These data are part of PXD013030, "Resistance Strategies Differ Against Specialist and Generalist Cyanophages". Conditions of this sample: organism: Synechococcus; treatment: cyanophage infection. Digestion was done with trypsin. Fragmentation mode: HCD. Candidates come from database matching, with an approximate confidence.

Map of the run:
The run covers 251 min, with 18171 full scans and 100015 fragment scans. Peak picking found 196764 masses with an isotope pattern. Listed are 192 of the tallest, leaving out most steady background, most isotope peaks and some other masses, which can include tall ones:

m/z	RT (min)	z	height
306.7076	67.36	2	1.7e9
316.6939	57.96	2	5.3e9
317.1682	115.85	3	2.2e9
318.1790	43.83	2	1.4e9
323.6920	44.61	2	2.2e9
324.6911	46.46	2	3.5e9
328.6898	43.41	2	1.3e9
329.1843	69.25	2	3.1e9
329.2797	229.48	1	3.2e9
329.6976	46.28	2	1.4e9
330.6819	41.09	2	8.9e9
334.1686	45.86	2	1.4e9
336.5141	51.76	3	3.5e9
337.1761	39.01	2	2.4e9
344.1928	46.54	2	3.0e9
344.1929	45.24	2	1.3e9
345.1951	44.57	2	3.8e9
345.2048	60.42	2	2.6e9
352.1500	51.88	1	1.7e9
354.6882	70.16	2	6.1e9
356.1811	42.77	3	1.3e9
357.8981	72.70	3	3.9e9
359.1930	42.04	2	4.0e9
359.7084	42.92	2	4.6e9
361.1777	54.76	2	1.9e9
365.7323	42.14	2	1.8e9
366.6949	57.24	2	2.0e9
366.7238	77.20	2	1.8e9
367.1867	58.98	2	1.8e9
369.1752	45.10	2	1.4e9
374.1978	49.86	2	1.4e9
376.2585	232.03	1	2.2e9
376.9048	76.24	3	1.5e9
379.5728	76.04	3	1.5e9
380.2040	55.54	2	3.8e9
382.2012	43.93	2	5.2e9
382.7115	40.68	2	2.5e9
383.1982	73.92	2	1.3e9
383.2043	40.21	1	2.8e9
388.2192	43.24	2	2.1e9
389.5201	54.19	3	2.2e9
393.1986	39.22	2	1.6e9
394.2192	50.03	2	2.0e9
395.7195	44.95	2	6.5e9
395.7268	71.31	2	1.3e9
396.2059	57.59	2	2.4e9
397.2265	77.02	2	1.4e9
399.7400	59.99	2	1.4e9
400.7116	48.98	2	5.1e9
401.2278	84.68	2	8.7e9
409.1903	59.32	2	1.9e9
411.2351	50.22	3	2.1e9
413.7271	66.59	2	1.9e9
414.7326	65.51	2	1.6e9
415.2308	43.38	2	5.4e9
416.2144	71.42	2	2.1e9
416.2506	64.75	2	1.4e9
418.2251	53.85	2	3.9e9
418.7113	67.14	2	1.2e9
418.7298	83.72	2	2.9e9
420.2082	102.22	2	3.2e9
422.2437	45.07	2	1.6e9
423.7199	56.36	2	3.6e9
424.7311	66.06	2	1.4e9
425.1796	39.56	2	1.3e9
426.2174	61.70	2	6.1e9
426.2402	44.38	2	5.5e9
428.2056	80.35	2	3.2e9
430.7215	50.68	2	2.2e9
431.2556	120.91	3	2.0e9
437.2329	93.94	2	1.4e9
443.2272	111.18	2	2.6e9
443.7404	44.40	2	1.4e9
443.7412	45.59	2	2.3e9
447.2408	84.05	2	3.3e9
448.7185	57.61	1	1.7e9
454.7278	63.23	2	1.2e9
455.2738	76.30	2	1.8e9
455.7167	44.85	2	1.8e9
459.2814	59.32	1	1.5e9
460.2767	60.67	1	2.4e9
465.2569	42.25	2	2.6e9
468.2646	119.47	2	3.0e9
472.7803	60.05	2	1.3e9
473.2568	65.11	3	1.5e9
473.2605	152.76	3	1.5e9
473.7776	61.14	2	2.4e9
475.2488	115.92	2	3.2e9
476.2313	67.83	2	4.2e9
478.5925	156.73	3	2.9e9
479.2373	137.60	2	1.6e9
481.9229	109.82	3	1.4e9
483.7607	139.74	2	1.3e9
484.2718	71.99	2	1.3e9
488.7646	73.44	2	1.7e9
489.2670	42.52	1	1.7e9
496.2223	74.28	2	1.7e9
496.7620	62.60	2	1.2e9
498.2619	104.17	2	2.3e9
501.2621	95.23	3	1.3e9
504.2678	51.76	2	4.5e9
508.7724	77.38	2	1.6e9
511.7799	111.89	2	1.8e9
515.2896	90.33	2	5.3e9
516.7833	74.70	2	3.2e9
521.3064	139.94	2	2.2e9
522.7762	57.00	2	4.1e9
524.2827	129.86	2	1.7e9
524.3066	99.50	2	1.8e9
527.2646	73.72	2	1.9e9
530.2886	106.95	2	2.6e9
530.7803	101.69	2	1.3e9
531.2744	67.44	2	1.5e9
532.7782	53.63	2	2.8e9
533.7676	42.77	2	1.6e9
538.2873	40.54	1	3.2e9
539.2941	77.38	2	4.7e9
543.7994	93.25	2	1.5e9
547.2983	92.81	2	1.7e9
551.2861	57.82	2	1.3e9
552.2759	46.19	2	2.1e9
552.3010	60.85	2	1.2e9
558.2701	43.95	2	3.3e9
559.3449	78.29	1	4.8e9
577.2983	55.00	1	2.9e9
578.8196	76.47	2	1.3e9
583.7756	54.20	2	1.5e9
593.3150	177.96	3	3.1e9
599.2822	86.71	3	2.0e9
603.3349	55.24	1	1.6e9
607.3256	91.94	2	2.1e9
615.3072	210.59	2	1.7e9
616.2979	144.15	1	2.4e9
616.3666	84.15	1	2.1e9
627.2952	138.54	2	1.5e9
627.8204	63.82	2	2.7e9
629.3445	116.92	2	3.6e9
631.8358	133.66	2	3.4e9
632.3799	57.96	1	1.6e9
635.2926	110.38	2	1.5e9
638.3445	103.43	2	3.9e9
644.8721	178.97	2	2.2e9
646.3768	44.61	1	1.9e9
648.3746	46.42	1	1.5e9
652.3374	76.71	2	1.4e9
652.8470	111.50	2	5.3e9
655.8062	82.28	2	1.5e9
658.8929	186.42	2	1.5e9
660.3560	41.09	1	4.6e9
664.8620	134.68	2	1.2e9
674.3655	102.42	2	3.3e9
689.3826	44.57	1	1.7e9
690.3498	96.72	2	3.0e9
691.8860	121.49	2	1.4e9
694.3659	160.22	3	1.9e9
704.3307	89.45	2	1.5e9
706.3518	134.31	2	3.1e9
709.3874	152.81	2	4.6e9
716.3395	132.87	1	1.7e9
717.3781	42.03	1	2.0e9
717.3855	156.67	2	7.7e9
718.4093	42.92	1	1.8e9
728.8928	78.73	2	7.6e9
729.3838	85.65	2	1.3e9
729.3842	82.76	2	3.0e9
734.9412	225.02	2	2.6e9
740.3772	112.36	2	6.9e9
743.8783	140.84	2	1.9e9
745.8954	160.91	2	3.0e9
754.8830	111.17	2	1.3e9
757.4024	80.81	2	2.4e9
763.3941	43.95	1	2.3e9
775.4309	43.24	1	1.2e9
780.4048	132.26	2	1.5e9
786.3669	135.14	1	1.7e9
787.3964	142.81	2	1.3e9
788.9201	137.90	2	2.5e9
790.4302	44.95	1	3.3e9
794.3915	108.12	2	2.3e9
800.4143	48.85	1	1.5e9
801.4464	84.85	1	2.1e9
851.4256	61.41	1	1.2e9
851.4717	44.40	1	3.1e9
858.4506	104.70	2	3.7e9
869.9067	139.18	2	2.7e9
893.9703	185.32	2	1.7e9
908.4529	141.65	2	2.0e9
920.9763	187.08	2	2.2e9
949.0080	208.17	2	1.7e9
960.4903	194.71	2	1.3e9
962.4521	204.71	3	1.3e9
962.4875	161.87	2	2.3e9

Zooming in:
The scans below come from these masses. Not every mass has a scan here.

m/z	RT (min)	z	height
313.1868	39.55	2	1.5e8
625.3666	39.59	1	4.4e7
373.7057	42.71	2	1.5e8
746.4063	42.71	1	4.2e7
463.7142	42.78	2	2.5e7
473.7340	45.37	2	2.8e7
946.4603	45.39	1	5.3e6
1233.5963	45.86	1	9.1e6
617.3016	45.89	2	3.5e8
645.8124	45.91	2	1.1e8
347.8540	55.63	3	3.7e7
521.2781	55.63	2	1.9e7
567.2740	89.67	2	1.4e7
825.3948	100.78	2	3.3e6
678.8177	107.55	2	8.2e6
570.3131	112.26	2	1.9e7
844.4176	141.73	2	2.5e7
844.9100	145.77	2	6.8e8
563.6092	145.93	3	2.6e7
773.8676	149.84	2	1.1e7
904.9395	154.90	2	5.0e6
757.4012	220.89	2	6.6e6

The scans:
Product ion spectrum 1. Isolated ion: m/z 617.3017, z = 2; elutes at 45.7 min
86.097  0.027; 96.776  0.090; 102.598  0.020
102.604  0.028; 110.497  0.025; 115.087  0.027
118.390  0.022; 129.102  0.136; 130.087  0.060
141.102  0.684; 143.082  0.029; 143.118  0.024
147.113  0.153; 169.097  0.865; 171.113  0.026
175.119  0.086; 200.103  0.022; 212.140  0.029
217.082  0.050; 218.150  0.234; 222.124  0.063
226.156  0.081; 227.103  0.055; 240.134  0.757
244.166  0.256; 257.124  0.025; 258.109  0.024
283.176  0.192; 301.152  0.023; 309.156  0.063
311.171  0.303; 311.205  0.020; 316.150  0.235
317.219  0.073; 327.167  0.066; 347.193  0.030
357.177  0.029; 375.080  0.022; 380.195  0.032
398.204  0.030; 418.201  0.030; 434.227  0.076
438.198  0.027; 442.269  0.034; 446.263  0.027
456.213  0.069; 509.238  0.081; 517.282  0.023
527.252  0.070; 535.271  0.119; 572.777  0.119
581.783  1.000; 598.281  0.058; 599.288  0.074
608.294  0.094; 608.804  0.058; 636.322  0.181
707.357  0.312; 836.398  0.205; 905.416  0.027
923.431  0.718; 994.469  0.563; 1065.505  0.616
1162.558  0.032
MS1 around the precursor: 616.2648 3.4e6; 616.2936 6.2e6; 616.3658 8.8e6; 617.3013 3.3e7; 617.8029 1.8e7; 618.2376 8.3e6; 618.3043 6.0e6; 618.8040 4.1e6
Identified fragments:
y1 +K 147.113
y2 +A 218.150
y3 +E 347.193
y4 +S 434.227
y5 +T 535.271
y6 +T 636.322
y7 +A 707.357
y8 +E 836.398
y9 +S 923.431
y10 +A 994.469
y11 +A 1065.505
y12 +P 1162.558
y12 2+ 581.783
b2 +AP 169.097
b3 +A 240.134
b4 +A 311.171
b5 +S 398.204
b7 +EA 598.281
y1-H2O 129.102
y1-NH3 130.087
y9-H2O 905.416
y12-H2O 2+ 572.777
b3-H2O 222.124
b5-H2O 380.195
b6-H2O 509.238
a2 141.102
a3 212.140
a4 283.176
prec-H2O 2+ 608.294
int(AA-CO) 115.087
int(AA) 143.082
int(SE) 217.082
int(PAAS) 327.167
Sequences that fit: {"APAASEATTSEAK": "99%"}

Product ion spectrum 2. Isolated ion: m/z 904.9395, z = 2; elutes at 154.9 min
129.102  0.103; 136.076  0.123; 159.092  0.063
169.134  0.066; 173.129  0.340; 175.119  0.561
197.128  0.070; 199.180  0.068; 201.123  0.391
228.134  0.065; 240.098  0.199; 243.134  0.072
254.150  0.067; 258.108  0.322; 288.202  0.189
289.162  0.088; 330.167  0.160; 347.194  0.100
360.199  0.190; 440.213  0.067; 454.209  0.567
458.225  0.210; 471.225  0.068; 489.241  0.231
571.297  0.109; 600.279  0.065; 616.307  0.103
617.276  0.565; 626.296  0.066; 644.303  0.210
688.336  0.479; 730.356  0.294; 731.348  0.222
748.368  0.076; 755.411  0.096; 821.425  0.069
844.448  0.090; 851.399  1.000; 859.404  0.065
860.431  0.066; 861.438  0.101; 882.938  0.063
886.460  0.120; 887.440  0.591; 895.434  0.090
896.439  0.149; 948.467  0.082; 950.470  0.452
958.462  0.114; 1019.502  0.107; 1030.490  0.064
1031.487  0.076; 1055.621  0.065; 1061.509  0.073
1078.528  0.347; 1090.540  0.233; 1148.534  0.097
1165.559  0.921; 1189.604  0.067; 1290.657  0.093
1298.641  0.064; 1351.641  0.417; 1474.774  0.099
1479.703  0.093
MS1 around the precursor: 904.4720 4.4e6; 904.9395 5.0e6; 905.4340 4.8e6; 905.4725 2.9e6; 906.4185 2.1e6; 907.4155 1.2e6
Identified fragments:
y1 +R 175.119
y2 +N 289.162
y3 +A 360.199
y4 +E 489.241
y6 +AQ 688.336
y7 +Y 851.399
y8 +V 950.470
y9 +Q 1078.528
y10 +S 1165.559
y11 +W 1351.641
y12 +Q 1479.703
b2 +SL 201.123
b3 +E 330.167
b4 +Q 458.225
b5 +W 644.303
b8 +SQV 958.462
y5-NH3 600.279
y9-NH3 1061.509
y10-NH3 1148.534
b4-H2O 440.213
b5-H2O 626.296
a2 173.129
a5 616.307
int(QV) 228.134
int(EQ-H2O) 240.098
int(LE) 243.134
int(EQ) 258.108
Imm-Y 136.076
Imm-W 159.092
Sequences that fit: {"SLEQWSQVYAQEANR": "90%"}

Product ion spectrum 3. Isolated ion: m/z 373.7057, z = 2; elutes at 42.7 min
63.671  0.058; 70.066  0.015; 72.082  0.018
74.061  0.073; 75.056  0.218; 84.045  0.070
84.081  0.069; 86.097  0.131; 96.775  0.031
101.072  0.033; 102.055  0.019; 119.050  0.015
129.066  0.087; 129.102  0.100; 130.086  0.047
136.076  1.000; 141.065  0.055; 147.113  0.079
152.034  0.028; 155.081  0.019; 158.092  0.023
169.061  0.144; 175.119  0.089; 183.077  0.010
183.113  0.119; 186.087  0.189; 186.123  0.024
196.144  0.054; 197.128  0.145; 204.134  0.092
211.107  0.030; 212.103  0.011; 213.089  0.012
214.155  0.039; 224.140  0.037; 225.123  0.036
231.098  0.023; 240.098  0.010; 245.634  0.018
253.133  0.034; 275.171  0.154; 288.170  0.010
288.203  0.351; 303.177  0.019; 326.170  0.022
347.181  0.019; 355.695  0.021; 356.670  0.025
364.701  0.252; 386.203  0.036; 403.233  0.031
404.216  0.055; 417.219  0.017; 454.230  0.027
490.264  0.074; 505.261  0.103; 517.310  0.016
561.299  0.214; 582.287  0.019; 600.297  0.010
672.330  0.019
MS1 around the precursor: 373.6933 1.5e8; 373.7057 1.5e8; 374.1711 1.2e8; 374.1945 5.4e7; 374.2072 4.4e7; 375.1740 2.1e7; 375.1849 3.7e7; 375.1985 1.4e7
Identified fragments:
y1 +K 147.113
y2 +G 204.134
y3 +A 275.171
y4 +E 404.216
y5 +T 505.261
y5 2+ 253.133
b6 600.297
y1-H2O 129.102
y1-NH3 130.086
y2-H2O 186.123
y4-H2O 386.203
b2-H2O 224.140
b2-NH3 225.123
b3-NH3 326.170
b4-H2O 454.230
b6-H2O 582.287
a1 101.072
a2 214.155
prec-H2O 2+ 364.701
Imm-T 74.061
Imm-E-H2O 84.045
Imm-K-NH3 84.081
Imm-L/I 86.097
Imm-E 102.055
Sequences that fit: {"QLTEAGK": "99%"}

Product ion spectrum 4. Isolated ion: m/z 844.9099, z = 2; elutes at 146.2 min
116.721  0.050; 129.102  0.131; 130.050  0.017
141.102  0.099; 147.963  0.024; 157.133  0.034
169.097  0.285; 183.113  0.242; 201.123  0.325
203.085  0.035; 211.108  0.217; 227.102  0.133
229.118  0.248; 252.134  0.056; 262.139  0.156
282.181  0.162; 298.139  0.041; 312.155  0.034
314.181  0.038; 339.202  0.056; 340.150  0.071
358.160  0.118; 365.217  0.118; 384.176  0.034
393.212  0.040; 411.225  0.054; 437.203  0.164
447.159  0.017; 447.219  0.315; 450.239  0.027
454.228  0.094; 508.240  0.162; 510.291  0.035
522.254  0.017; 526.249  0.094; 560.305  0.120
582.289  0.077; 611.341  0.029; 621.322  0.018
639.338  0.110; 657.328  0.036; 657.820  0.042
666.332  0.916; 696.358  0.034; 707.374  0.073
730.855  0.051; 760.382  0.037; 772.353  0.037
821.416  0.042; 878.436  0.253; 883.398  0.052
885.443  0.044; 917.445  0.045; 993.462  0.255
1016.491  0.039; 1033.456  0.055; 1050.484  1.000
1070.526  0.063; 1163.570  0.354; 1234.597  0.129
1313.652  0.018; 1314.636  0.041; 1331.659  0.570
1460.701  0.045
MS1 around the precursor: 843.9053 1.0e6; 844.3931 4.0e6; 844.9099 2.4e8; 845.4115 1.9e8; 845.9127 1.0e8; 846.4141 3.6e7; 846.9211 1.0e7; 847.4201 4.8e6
Identified fragments:
y2 +KD 262.139
y4 +GQ 447.219
y5 +L 560.305
y6 +F 707.374
y7 +N 821.416
y8 +G 878.436
y9 +N(deam) 993.462
y10 +G 1050.484
y11 +L 1163.570
y11 2+ 582.289
y12 +A 1234.597
y13 +P 1331.659
y13 2+ 666.332
y14 +E 1460.701
y14 2+ 730.855
b2 +EV 229.118
b3 +E 358.160
b5 +PA 526.249
b6 +L 639.338
b7 +G 696.358
y10-NH3 1033.456
y13-H2O 1313.652
y13-NH3 1314.636
y13-H2O 2+ 657.328
y13-NH3 2+ 657.820
b2-H2O 211.108
b3-H2O 340.150
b4-H2O 437.203
b5-H2O 508.240
b6-H2O 621.322
a2 201.123
a6 611.341
int(PA-CO) 141.102
int(PA) 169.097
int(EP) 227.102
int(PAL) 282.181
int(EPA) 298.139
int(GQK) 314.181
int(PALG) 339.202
int(EPAL) 411.225
int(PALGN(deam)) 454.228
Sequences that fit: {"EVEPALGN(deam)GNFLGQKD": "99%"}

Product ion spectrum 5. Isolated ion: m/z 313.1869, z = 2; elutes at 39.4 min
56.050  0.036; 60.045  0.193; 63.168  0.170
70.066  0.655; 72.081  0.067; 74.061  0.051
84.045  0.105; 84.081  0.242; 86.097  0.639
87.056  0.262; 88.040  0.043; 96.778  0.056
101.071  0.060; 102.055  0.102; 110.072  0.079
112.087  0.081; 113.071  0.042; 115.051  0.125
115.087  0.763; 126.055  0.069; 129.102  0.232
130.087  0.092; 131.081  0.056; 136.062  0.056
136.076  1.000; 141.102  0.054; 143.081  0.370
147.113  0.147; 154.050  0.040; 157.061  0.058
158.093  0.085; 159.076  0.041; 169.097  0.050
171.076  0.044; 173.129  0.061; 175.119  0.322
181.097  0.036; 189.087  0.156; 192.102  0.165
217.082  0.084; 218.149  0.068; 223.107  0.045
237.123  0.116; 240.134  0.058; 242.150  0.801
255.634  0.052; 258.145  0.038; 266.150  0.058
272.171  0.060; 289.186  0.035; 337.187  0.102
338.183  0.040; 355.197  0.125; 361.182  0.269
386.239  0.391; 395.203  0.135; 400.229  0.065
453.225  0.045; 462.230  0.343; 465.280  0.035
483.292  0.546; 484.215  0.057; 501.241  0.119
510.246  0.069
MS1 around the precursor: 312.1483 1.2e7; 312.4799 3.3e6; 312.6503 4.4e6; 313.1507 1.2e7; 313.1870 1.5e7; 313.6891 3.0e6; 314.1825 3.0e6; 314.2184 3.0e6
Identified fragments:
y1 +K 147.113
y2 +A 218.149
y3 +A 289.186
y4 +P 386.239
y5 +P 483.292
y5 2+ 242.150
b2 +AA 143.081
b3 +P 240.134
b4 +P 337.187
y1-H2O 129.102
y1-NH3 130.087
a2 115.087
int(APP) 266.150
Imm-P 70.066
Imm-K-NH3 84.081
Sequences that fit: {"AAPPAAK": "95%"}

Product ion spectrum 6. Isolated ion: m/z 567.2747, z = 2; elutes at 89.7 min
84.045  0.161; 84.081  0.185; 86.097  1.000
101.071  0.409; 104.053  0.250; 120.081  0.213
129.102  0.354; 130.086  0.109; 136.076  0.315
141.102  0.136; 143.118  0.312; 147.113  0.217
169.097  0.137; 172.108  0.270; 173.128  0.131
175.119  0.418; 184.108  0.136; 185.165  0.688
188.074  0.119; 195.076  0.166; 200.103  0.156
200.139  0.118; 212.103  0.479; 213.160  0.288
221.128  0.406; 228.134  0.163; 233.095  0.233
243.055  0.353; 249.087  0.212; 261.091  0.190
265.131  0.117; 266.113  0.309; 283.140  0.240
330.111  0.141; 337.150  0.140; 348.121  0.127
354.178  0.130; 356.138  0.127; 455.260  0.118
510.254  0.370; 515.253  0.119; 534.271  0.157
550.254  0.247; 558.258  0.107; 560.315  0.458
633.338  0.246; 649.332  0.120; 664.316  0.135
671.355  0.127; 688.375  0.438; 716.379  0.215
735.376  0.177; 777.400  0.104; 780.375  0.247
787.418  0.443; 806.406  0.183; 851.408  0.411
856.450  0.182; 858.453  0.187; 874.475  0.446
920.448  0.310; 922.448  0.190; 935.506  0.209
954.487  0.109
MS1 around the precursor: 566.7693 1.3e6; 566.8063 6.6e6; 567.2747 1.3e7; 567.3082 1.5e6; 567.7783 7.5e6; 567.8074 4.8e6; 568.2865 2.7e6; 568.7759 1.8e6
Identified fragments:
y1 +R 175.119
y4 +EVM 534.271
y5 +V 633.338
y6 +M(ox) 780.375
y7 +A 851.408
y8 +A 922.448
y9 2+ +P 510.254
b2 +NP 212.103
b3 +A 283.140
b4 +A 354.178
y6-CH4SO 716.379
y7-CH4SO 787.418
y8-CH4SO 858.453
b2-NH3 195.076
b3-H2O 265.131
b3-NH3 266.113
b4-NH3 337.150
a2 184.108
Imm-E-H2O 84.045
Imm-M 104.053
Sequences that fit: {"NPAAM(ox)VEVMR": "95%", "NPAAMVEVM(ox)R": "5%"}
The site of the modification is ambiguous.

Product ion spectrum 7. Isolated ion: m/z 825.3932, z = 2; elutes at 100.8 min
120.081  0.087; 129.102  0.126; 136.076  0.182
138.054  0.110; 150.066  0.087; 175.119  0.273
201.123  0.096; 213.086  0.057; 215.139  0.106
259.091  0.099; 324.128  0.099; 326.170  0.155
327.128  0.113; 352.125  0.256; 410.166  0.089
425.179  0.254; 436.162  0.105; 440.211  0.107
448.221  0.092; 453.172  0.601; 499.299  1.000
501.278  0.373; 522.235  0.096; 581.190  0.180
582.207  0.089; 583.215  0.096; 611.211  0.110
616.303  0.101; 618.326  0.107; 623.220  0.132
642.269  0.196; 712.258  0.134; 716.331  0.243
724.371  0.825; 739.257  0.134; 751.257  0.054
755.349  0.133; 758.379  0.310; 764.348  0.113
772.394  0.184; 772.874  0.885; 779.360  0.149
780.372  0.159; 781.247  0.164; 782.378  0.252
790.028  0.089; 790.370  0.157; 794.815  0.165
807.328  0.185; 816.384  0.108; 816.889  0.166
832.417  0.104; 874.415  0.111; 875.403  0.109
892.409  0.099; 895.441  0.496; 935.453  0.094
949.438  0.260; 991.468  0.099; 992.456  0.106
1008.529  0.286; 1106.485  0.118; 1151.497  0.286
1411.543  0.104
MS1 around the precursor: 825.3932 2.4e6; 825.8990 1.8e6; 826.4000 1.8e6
Identified fragments:
y1 +R 175.119
y4 +PQV 499.299
y7 +GSD 758.379
y8 +H 895.441
y8 2+ 448.221
y9 +L 1008.529
y11 2+ +NL 618.326
y13 2+ +PD 724.371
b6 642.269
b7 +L 755.349
b8 +H 892.409
b9 +G 949.438
b11 +SD 1151.497
y14-H2O 2+ 772.874
b8-H2O 874.415
b8-NH3 875.403
prec-H2O 2+ 816.384
prec-NH3 2+ 816.889
int(DP) 213.086
int(PDN) 327.128
int(PDNL) 440.211
Sequences that fit: {"SDPDNLLHGSDPQVR": "90%"}

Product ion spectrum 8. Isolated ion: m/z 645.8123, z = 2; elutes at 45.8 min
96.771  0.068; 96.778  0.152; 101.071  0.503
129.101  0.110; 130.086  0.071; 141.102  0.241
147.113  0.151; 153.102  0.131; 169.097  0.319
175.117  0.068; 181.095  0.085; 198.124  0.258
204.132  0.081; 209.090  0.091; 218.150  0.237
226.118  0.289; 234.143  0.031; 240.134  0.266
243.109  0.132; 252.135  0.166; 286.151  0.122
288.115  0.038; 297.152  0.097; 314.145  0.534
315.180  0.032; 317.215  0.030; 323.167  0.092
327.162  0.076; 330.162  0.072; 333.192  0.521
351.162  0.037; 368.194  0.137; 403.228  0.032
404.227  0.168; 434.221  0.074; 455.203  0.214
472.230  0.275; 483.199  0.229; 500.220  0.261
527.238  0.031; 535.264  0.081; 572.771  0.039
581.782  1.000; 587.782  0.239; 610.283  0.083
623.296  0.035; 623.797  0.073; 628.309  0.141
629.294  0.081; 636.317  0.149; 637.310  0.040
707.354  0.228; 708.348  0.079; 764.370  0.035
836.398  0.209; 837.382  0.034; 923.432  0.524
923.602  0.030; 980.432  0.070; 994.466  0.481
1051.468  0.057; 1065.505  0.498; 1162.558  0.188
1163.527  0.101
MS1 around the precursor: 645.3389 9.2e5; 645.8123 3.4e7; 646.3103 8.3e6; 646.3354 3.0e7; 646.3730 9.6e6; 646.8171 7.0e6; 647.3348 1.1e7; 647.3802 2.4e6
Compared with scan 1, the neutral mass is about 57.02 Da heavier. Shared peaks include scan 1's y6, y7, y8, y9, y10, y11, y12 and y12 2+. Moved by the same mass: scan 1's b2 to 226.118, b3 to 297.152, b4 to 368.194.
Identified fragments:
y1 +K 147.113
y2 +A 218.150
y4 +SE 434.221
y6 +TT 636.317
y7 +A 707.354
y8 +E 836.398
y9 +S 923.432
y10 +A 994.466
y11 +A 1065.505
y12 +P 1162.558
y12 2+ 581.782
b2 +(cam)-AP 226.118
b3 +A 297.152
b4 +A 368.194
y1-H2O 129.101
y1-NH3 130.086
y3-NH3 330.162
y12-H2O 2+ 572.771
a1 101.071
a2 198.124
int(PA-CO) 141.102
int(PA) 169.097
int(PAA) 240.134
Sequences that fit: {"(cam)-APAASEATTSEAK": "75%"}

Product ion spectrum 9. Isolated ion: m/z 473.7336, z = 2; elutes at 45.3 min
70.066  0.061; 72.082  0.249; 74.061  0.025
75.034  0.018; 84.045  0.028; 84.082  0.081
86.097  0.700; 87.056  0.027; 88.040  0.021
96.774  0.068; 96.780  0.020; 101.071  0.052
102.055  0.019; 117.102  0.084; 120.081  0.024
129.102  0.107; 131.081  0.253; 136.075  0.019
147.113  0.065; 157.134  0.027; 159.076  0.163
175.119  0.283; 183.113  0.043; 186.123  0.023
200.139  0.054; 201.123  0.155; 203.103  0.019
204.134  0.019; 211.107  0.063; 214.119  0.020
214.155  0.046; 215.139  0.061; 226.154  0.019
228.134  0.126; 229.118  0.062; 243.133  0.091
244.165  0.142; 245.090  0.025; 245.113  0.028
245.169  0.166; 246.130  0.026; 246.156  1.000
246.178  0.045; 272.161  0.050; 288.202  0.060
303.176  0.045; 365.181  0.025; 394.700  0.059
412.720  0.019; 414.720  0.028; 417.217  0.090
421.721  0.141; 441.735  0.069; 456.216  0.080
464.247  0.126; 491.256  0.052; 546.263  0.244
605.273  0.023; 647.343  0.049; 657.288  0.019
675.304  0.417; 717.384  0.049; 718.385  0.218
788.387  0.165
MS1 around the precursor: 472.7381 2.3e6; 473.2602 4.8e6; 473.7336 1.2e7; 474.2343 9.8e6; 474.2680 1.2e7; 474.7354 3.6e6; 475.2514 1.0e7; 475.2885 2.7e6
Identified fragments:
y1 +R 175.119
y2 +A 246.156
y3 +G 303.176
y4 +N 417.217
y5 +E 546.263
y6 +E 675.304
y7 +I 788.387
y7 2+ 394.700
b2 +SA 159.076
b3 +I 272.161
y6-H2O 657.288
a2 131.081
a3 244.165
int(IE-CO) 215.139
int(IE) 243.133
Imm-E-H2O 84.045
Imm-L/I 86.097
Imm-N 87.056
Imm-E 102.055
Sequences that fit: {"SAIEENGAR": "99%"}

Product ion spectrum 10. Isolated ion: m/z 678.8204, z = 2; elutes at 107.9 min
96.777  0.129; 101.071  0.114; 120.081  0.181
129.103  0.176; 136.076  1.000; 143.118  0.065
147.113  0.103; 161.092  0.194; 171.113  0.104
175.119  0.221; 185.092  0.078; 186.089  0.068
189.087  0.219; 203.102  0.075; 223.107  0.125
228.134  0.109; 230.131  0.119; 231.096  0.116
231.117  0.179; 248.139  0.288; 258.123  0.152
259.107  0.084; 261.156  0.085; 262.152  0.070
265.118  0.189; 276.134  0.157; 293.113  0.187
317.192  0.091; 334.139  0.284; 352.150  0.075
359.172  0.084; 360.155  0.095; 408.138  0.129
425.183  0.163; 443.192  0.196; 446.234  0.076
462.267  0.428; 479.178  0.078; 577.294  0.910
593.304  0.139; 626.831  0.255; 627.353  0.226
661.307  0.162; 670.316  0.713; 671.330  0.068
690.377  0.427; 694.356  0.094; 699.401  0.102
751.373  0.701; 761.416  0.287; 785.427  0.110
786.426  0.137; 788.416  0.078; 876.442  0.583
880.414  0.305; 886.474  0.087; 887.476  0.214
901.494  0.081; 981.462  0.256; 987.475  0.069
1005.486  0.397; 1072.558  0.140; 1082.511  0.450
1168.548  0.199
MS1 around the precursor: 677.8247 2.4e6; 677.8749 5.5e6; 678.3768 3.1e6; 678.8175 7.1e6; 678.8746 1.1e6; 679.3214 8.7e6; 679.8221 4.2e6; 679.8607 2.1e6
Identified fragments:
y1 +R 175.119
y2 +S 262.152
y4 +SL 462.267
y5 +N(deam) 577.294
y6 +I 690.377
y7 +A 761.416
y8 +D 876.442
y9 +E 1005.486
y10 +Y 1168.548
b2 +TS 189.087
b3 +Y 352.150
y9-H2O 987.475
b3-H2O 334.139
a2 161.092
int(YE-CO) 265.118
int(YE) 293.113
int(YED) 408.138
int(YEDA) 479.178
Imm-Y 136.076
Sequences that fit: {"TSYEDAIN(deam)SLSR": "99%"}

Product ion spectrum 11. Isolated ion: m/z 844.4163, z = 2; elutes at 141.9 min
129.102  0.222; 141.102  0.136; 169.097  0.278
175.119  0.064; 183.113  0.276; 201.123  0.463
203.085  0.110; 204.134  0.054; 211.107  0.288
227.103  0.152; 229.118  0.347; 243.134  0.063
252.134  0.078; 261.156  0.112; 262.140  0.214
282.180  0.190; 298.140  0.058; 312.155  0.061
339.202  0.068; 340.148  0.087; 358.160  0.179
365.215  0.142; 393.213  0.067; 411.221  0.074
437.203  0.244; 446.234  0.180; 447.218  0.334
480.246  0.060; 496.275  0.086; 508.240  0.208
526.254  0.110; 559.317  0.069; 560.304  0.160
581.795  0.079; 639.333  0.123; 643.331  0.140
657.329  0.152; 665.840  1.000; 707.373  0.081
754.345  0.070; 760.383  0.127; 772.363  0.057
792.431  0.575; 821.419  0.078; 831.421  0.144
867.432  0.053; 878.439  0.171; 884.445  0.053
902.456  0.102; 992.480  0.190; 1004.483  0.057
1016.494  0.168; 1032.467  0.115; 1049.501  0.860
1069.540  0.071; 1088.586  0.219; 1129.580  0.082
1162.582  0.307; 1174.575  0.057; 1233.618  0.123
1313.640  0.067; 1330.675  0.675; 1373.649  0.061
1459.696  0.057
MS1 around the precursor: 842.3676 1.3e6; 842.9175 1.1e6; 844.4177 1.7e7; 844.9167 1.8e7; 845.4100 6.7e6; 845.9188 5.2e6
Against scan 4, this peptide measures about 0.99 Da lighter. Shared peaks include that scan's b5, b6, y2, y4, y5, y6, y7 and y8. Moved by the same mass, divided by the ion's charge: scan 4's y9 to 992.480, y10 to 1049.501, y11 to 1162.582, y11 2+ to 581.795, y12 to 1233.618.
Identified fragments:
y2 +KD 262.140
y4 +GQ 447.218
y5 +L 560.304
y6 +F 707.373
y7 +N 821.419
y8 +G 878.439
y9 +N 992.480
y10 +G 1049.501
y11 +L 1162.582
y11 2+ 581.795
y12 +A 1233.618
y13 +P 1330.675
y13 2+ 665.840
b2 +EV 229.118
b3 +E 358.160
b5 +PA 526.254
b6 +L 639.333
y10-NH3 1032.467
y13-NH3 1313.640
y13-NH3 2+ 657.329
b2-H2O 211.107
b3-H2O 340.148
b4-H2O 437.203
b5-H2O 508.240
a2 201.123
int(PA-CO) 141.102
int(PA) 169.097
int(EP) 227.103
int(PAL) 282.180
int(EPA) 298.140
int(PALG) 339.202
int(EPAL) 411.221
Sequences that fit: {"EVEPALGNGNFLGQKD": "99%"}
Probably mixed in: MAIDEINAAGGVEVDGK, charge 2, m/z 844.92; its peaks: b2 203.085, y2 204.134, y8 760.383, y9 831.421, y10 902.456, y11 1016.494, y12 1129.580, y14 1373.649

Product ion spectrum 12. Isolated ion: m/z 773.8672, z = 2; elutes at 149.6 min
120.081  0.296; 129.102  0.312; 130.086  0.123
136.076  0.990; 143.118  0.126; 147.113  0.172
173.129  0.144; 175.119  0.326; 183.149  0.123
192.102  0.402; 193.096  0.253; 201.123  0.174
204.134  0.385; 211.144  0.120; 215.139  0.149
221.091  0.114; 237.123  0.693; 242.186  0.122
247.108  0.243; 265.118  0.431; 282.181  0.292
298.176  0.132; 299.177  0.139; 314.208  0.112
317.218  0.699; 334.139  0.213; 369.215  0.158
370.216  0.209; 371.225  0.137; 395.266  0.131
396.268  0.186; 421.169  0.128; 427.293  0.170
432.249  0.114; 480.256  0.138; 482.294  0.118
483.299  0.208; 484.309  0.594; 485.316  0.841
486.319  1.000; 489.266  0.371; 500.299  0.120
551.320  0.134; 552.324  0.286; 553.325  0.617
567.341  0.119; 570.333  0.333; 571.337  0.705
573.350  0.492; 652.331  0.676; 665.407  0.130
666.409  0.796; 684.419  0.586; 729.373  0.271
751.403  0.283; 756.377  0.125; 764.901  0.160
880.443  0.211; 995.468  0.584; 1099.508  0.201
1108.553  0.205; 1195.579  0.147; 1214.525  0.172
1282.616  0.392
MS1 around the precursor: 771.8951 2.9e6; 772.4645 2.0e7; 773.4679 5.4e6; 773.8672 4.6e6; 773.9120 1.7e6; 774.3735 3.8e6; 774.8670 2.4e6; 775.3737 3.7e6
Identified fragments:
y1 +K 147.113
y3 +D(cam)L 432.249
y4 +G 489.266
y5 +Y 652.331
y6 +V 751.403
y7 +E 880.443
y8 +D 995.468
y9 +L 1108.553
y10 +S 1195.579
y11 +S 1282.616
b2 +YT 265.118
y1-H2O 129.102
y1-NH3 130.086
y2-H2O 242.186
b2-H2O 247.108
b3-H2O 334.139
b4-H2O 421.169
a2 237.123
Imm-Y 136.076
Sequences that fit: {"YTSSLDEVYGD(cam)LK": "50%", "YTSSLDEVYGDLK(cam)": "5%"}
The site of the modification is ambiguous.

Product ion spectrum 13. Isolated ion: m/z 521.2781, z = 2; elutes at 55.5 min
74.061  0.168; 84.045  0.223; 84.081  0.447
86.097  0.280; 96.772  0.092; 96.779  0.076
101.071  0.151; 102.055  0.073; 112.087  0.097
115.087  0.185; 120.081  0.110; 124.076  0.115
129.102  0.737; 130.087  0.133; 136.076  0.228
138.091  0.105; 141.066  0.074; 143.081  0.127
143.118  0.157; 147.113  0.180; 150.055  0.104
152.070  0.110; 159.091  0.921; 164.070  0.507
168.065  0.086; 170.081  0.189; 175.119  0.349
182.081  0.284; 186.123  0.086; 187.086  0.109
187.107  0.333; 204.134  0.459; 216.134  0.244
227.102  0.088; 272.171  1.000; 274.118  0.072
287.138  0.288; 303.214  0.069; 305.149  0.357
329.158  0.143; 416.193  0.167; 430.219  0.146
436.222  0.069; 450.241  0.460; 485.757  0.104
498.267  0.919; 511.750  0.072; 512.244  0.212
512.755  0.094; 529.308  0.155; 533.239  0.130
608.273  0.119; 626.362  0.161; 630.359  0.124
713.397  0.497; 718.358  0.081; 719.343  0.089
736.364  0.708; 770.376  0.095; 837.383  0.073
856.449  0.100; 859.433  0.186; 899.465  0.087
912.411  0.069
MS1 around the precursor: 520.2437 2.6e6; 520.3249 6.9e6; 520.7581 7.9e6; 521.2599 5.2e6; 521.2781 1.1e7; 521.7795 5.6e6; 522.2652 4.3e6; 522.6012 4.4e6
Identified fragments:
y1 +R 175.119
y2 +P 272.171
y4 +PE 498.267
y5 +K 626.362
y6 +S 713.397
y7 +W 899.465
y7 2+ 450.241
y8 2+ +A 485.757
b2 +AA 143.081
b3 +W 329.158
b4 +S 416.193
b7 +KPE 770.376
a2 115.087
Imm-E-H2O 84.045
Imm-K-NH3 84.081
Imm-E 102.055
Imm-R-NH3 112.087
Imm-W 159.091
Sequences that fit: {"AAWSKPEPR": "99%"}

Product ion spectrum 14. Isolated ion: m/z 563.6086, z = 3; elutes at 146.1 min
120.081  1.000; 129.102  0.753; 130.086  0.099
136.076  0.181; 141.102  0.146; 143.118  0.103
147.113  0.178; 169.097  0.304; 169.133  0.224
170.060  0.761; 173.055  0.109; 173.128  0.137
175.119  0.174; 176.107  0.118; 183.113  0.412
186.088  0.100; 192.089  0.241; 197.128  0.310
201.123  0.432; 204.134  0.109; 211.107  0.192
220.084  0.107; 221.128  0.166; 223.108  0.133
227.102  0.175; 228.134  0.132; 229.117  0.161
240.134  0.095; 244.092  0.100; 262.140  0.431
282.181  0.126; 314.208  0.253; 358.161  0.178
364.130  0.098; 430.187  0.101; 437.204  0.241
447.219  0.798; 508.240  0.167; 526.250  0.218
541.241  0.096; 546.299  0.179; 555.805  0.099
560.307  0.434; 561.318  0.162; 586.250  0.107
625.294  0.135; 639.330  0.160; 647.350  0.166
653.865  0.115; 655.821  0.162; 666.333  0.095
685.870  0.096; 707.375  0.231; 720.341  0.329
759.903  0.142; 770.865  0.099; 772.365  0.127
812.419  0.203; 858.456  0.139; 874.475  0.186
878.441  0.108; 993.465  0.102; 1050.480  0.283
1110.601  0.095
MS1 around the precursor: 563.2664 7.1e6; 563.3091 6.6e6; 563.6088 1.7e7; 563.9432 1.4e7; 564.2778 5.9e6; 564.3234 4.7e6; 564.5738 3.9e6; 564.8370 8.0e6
Same neutral mass as scan 4, in a different charge state and at about the same time. Recurring here: scan 4's y2, y4, y5, y6, y8, y9, y10 and y13 2+.
Identified fragments:
y2 +KD 262.140
y4 +GQ 447.219
y5 +L 560.307
y6 +F 707.375
y8 +GN 878.441
y9 +N(deam) 993.465
y10 +G 1050.480
y13 2+ +PAL 666.333
b2 +EV 229.117
b3 +E 358.161
b5 +PA 526.250
b6 +L 639.330
y4-NH3 430.187
b2-H2O 211.107
b4-H2O 437.204
b5-H2O 508.240
a2 201.123
int(PAL) 282.181
Imm-F 120.081
Sequences that fit: {"EVEPALGN(deam)GNFLGQKD": "98%"}

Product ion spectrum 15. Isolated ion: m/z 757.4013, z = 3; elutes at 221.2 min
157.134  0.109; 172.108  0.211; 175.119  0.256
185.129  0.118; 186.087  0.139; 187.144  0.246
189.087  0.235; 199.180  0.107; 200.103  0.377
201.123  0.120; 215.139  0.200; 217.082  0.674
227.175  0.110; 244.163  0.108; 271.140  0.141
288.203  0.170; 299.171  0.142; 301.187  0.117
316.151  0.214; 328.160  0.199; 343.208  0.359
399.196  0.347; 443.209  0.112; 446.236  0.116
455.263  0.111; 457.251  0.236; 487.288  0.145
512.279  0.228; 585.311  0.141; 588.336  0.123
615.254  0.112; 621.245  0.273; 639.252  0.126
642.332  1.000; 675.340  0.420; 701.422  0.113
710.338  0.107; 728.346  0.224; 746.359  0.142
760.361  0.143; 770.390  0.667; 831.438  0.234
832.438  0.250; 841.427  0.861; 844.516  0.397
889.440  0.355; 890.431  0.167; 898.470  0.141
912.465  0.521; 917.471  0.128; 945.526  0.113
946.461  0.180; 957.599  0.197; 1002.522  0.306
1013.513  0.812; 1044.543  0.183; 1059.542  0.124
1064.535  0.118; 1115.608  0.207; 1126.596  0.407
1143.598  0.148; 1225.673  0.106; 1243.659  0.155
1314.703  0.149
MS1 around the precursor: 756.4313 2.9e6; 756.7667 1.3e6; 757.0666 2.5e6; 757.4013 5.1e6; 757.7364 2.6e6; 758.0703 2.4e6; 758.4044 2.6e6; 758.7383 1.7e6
Identified fragments: none made
Sequences that fit: no reliable match

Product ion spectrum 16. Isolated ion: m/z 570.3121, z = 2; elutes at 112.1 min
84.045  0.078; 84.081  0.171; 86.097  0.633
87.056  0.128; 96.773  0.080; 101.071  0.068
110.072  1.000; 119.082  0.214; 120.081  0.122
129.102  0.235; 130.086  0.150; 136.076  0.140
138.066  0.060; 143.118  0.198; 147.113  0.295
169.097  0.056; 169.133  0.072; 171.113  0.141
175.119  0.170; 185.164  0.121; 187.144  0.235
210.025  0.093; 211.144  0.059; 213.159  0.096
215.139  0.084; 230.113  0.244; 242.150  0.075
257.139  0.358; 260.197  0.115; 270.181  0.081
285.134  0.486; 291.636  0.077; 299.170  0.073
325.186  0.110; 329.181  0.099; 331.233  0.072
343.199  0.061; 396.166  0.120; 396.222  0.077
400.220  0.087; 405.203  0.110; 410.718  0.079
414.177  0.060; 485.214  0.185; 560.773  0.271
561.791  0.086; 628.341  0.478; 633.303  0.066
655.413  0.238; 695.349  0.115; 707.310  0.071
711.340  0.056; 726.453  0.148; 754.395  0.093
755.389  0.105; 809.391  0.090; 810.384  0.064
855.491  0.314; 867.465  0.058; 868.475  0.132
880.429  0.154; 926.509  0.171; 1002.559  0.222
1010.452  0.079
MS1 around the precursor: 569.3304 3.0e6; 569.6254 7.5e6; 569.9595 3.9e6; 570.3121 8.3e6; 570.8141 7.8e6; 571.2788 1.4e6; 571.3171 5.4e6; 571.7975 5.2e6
Identified fragments:
y1 +K 147.113
y2 +L 260.197
y3 +A 331.233
y6 +PLN 655.413
y7 +A 726.453
y8 +E 855.491
y9 +F 1002.559
b2 +HF 285.134
b3 +E 414.177
b4 +A 485.214
b5 2+ +P 291.636
b6 +L 695.349
b7 +N 809.391
b7 2+ 405.203
b8 +A 880.429
y1-H2O 129.102
y1-NH3 130.086
b3-H2O 396.166
a2 257.139
int(AP) 169.097
int(PL) 211.144
int(LNA) 299.170
int(PLN) 325.186
int(APLN) 396.222
Imm-E-H2O 84.045
Imm-K-NH3 84.081
Imm-L/I 86.097
Imm-N 87.056
Imm-H 110.072
Imm-F 120.081
Sequences that fit: {"HFEAPLNALK": "99%"}

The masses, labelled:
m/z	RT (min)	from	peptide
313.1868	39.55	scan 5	AAPPAAK
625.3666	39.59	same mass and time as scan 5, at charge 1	AAPPAAK
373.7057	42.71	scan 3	QLTEAGK
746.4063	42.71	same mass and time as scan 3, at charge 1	QLTEAGK
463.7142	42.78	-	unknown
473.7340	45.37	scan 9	SAIEENGAR
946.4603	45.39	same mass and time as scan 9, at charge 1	SAIEENGAR
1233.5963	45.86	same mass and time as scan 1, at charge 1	APAASEATTSEAK
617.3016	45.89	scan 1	APAASEATTSEAK
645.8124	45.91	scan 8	(cam)-APAASEATTSEAK (uncertain)
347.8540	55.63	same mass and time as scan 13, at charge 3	AAWSKPEPR
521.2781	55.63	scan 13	AAWSKPEPR
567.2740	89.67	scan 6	NPAAM(ox)VEVMR (site uncertain)
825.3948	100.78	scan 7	SDPDNLLHGSDPQVR
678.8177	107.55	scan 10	TSYEDAIN(deam)SLSR
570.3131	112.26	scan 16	HFEAPLNALK
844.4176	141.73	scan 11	EVEPALGNGNFLGQKD
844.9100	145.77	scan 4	EVEPALGN(deam)GNFLGQKD
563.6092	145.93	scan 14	EVEPALGN(deam)GNFLGQKD
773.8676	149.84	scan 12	YTSSLDEVYGD(cam)LK (only a guess)
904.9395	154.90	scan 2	SLEQWSQVYAQEANR
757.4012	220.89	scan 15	unknown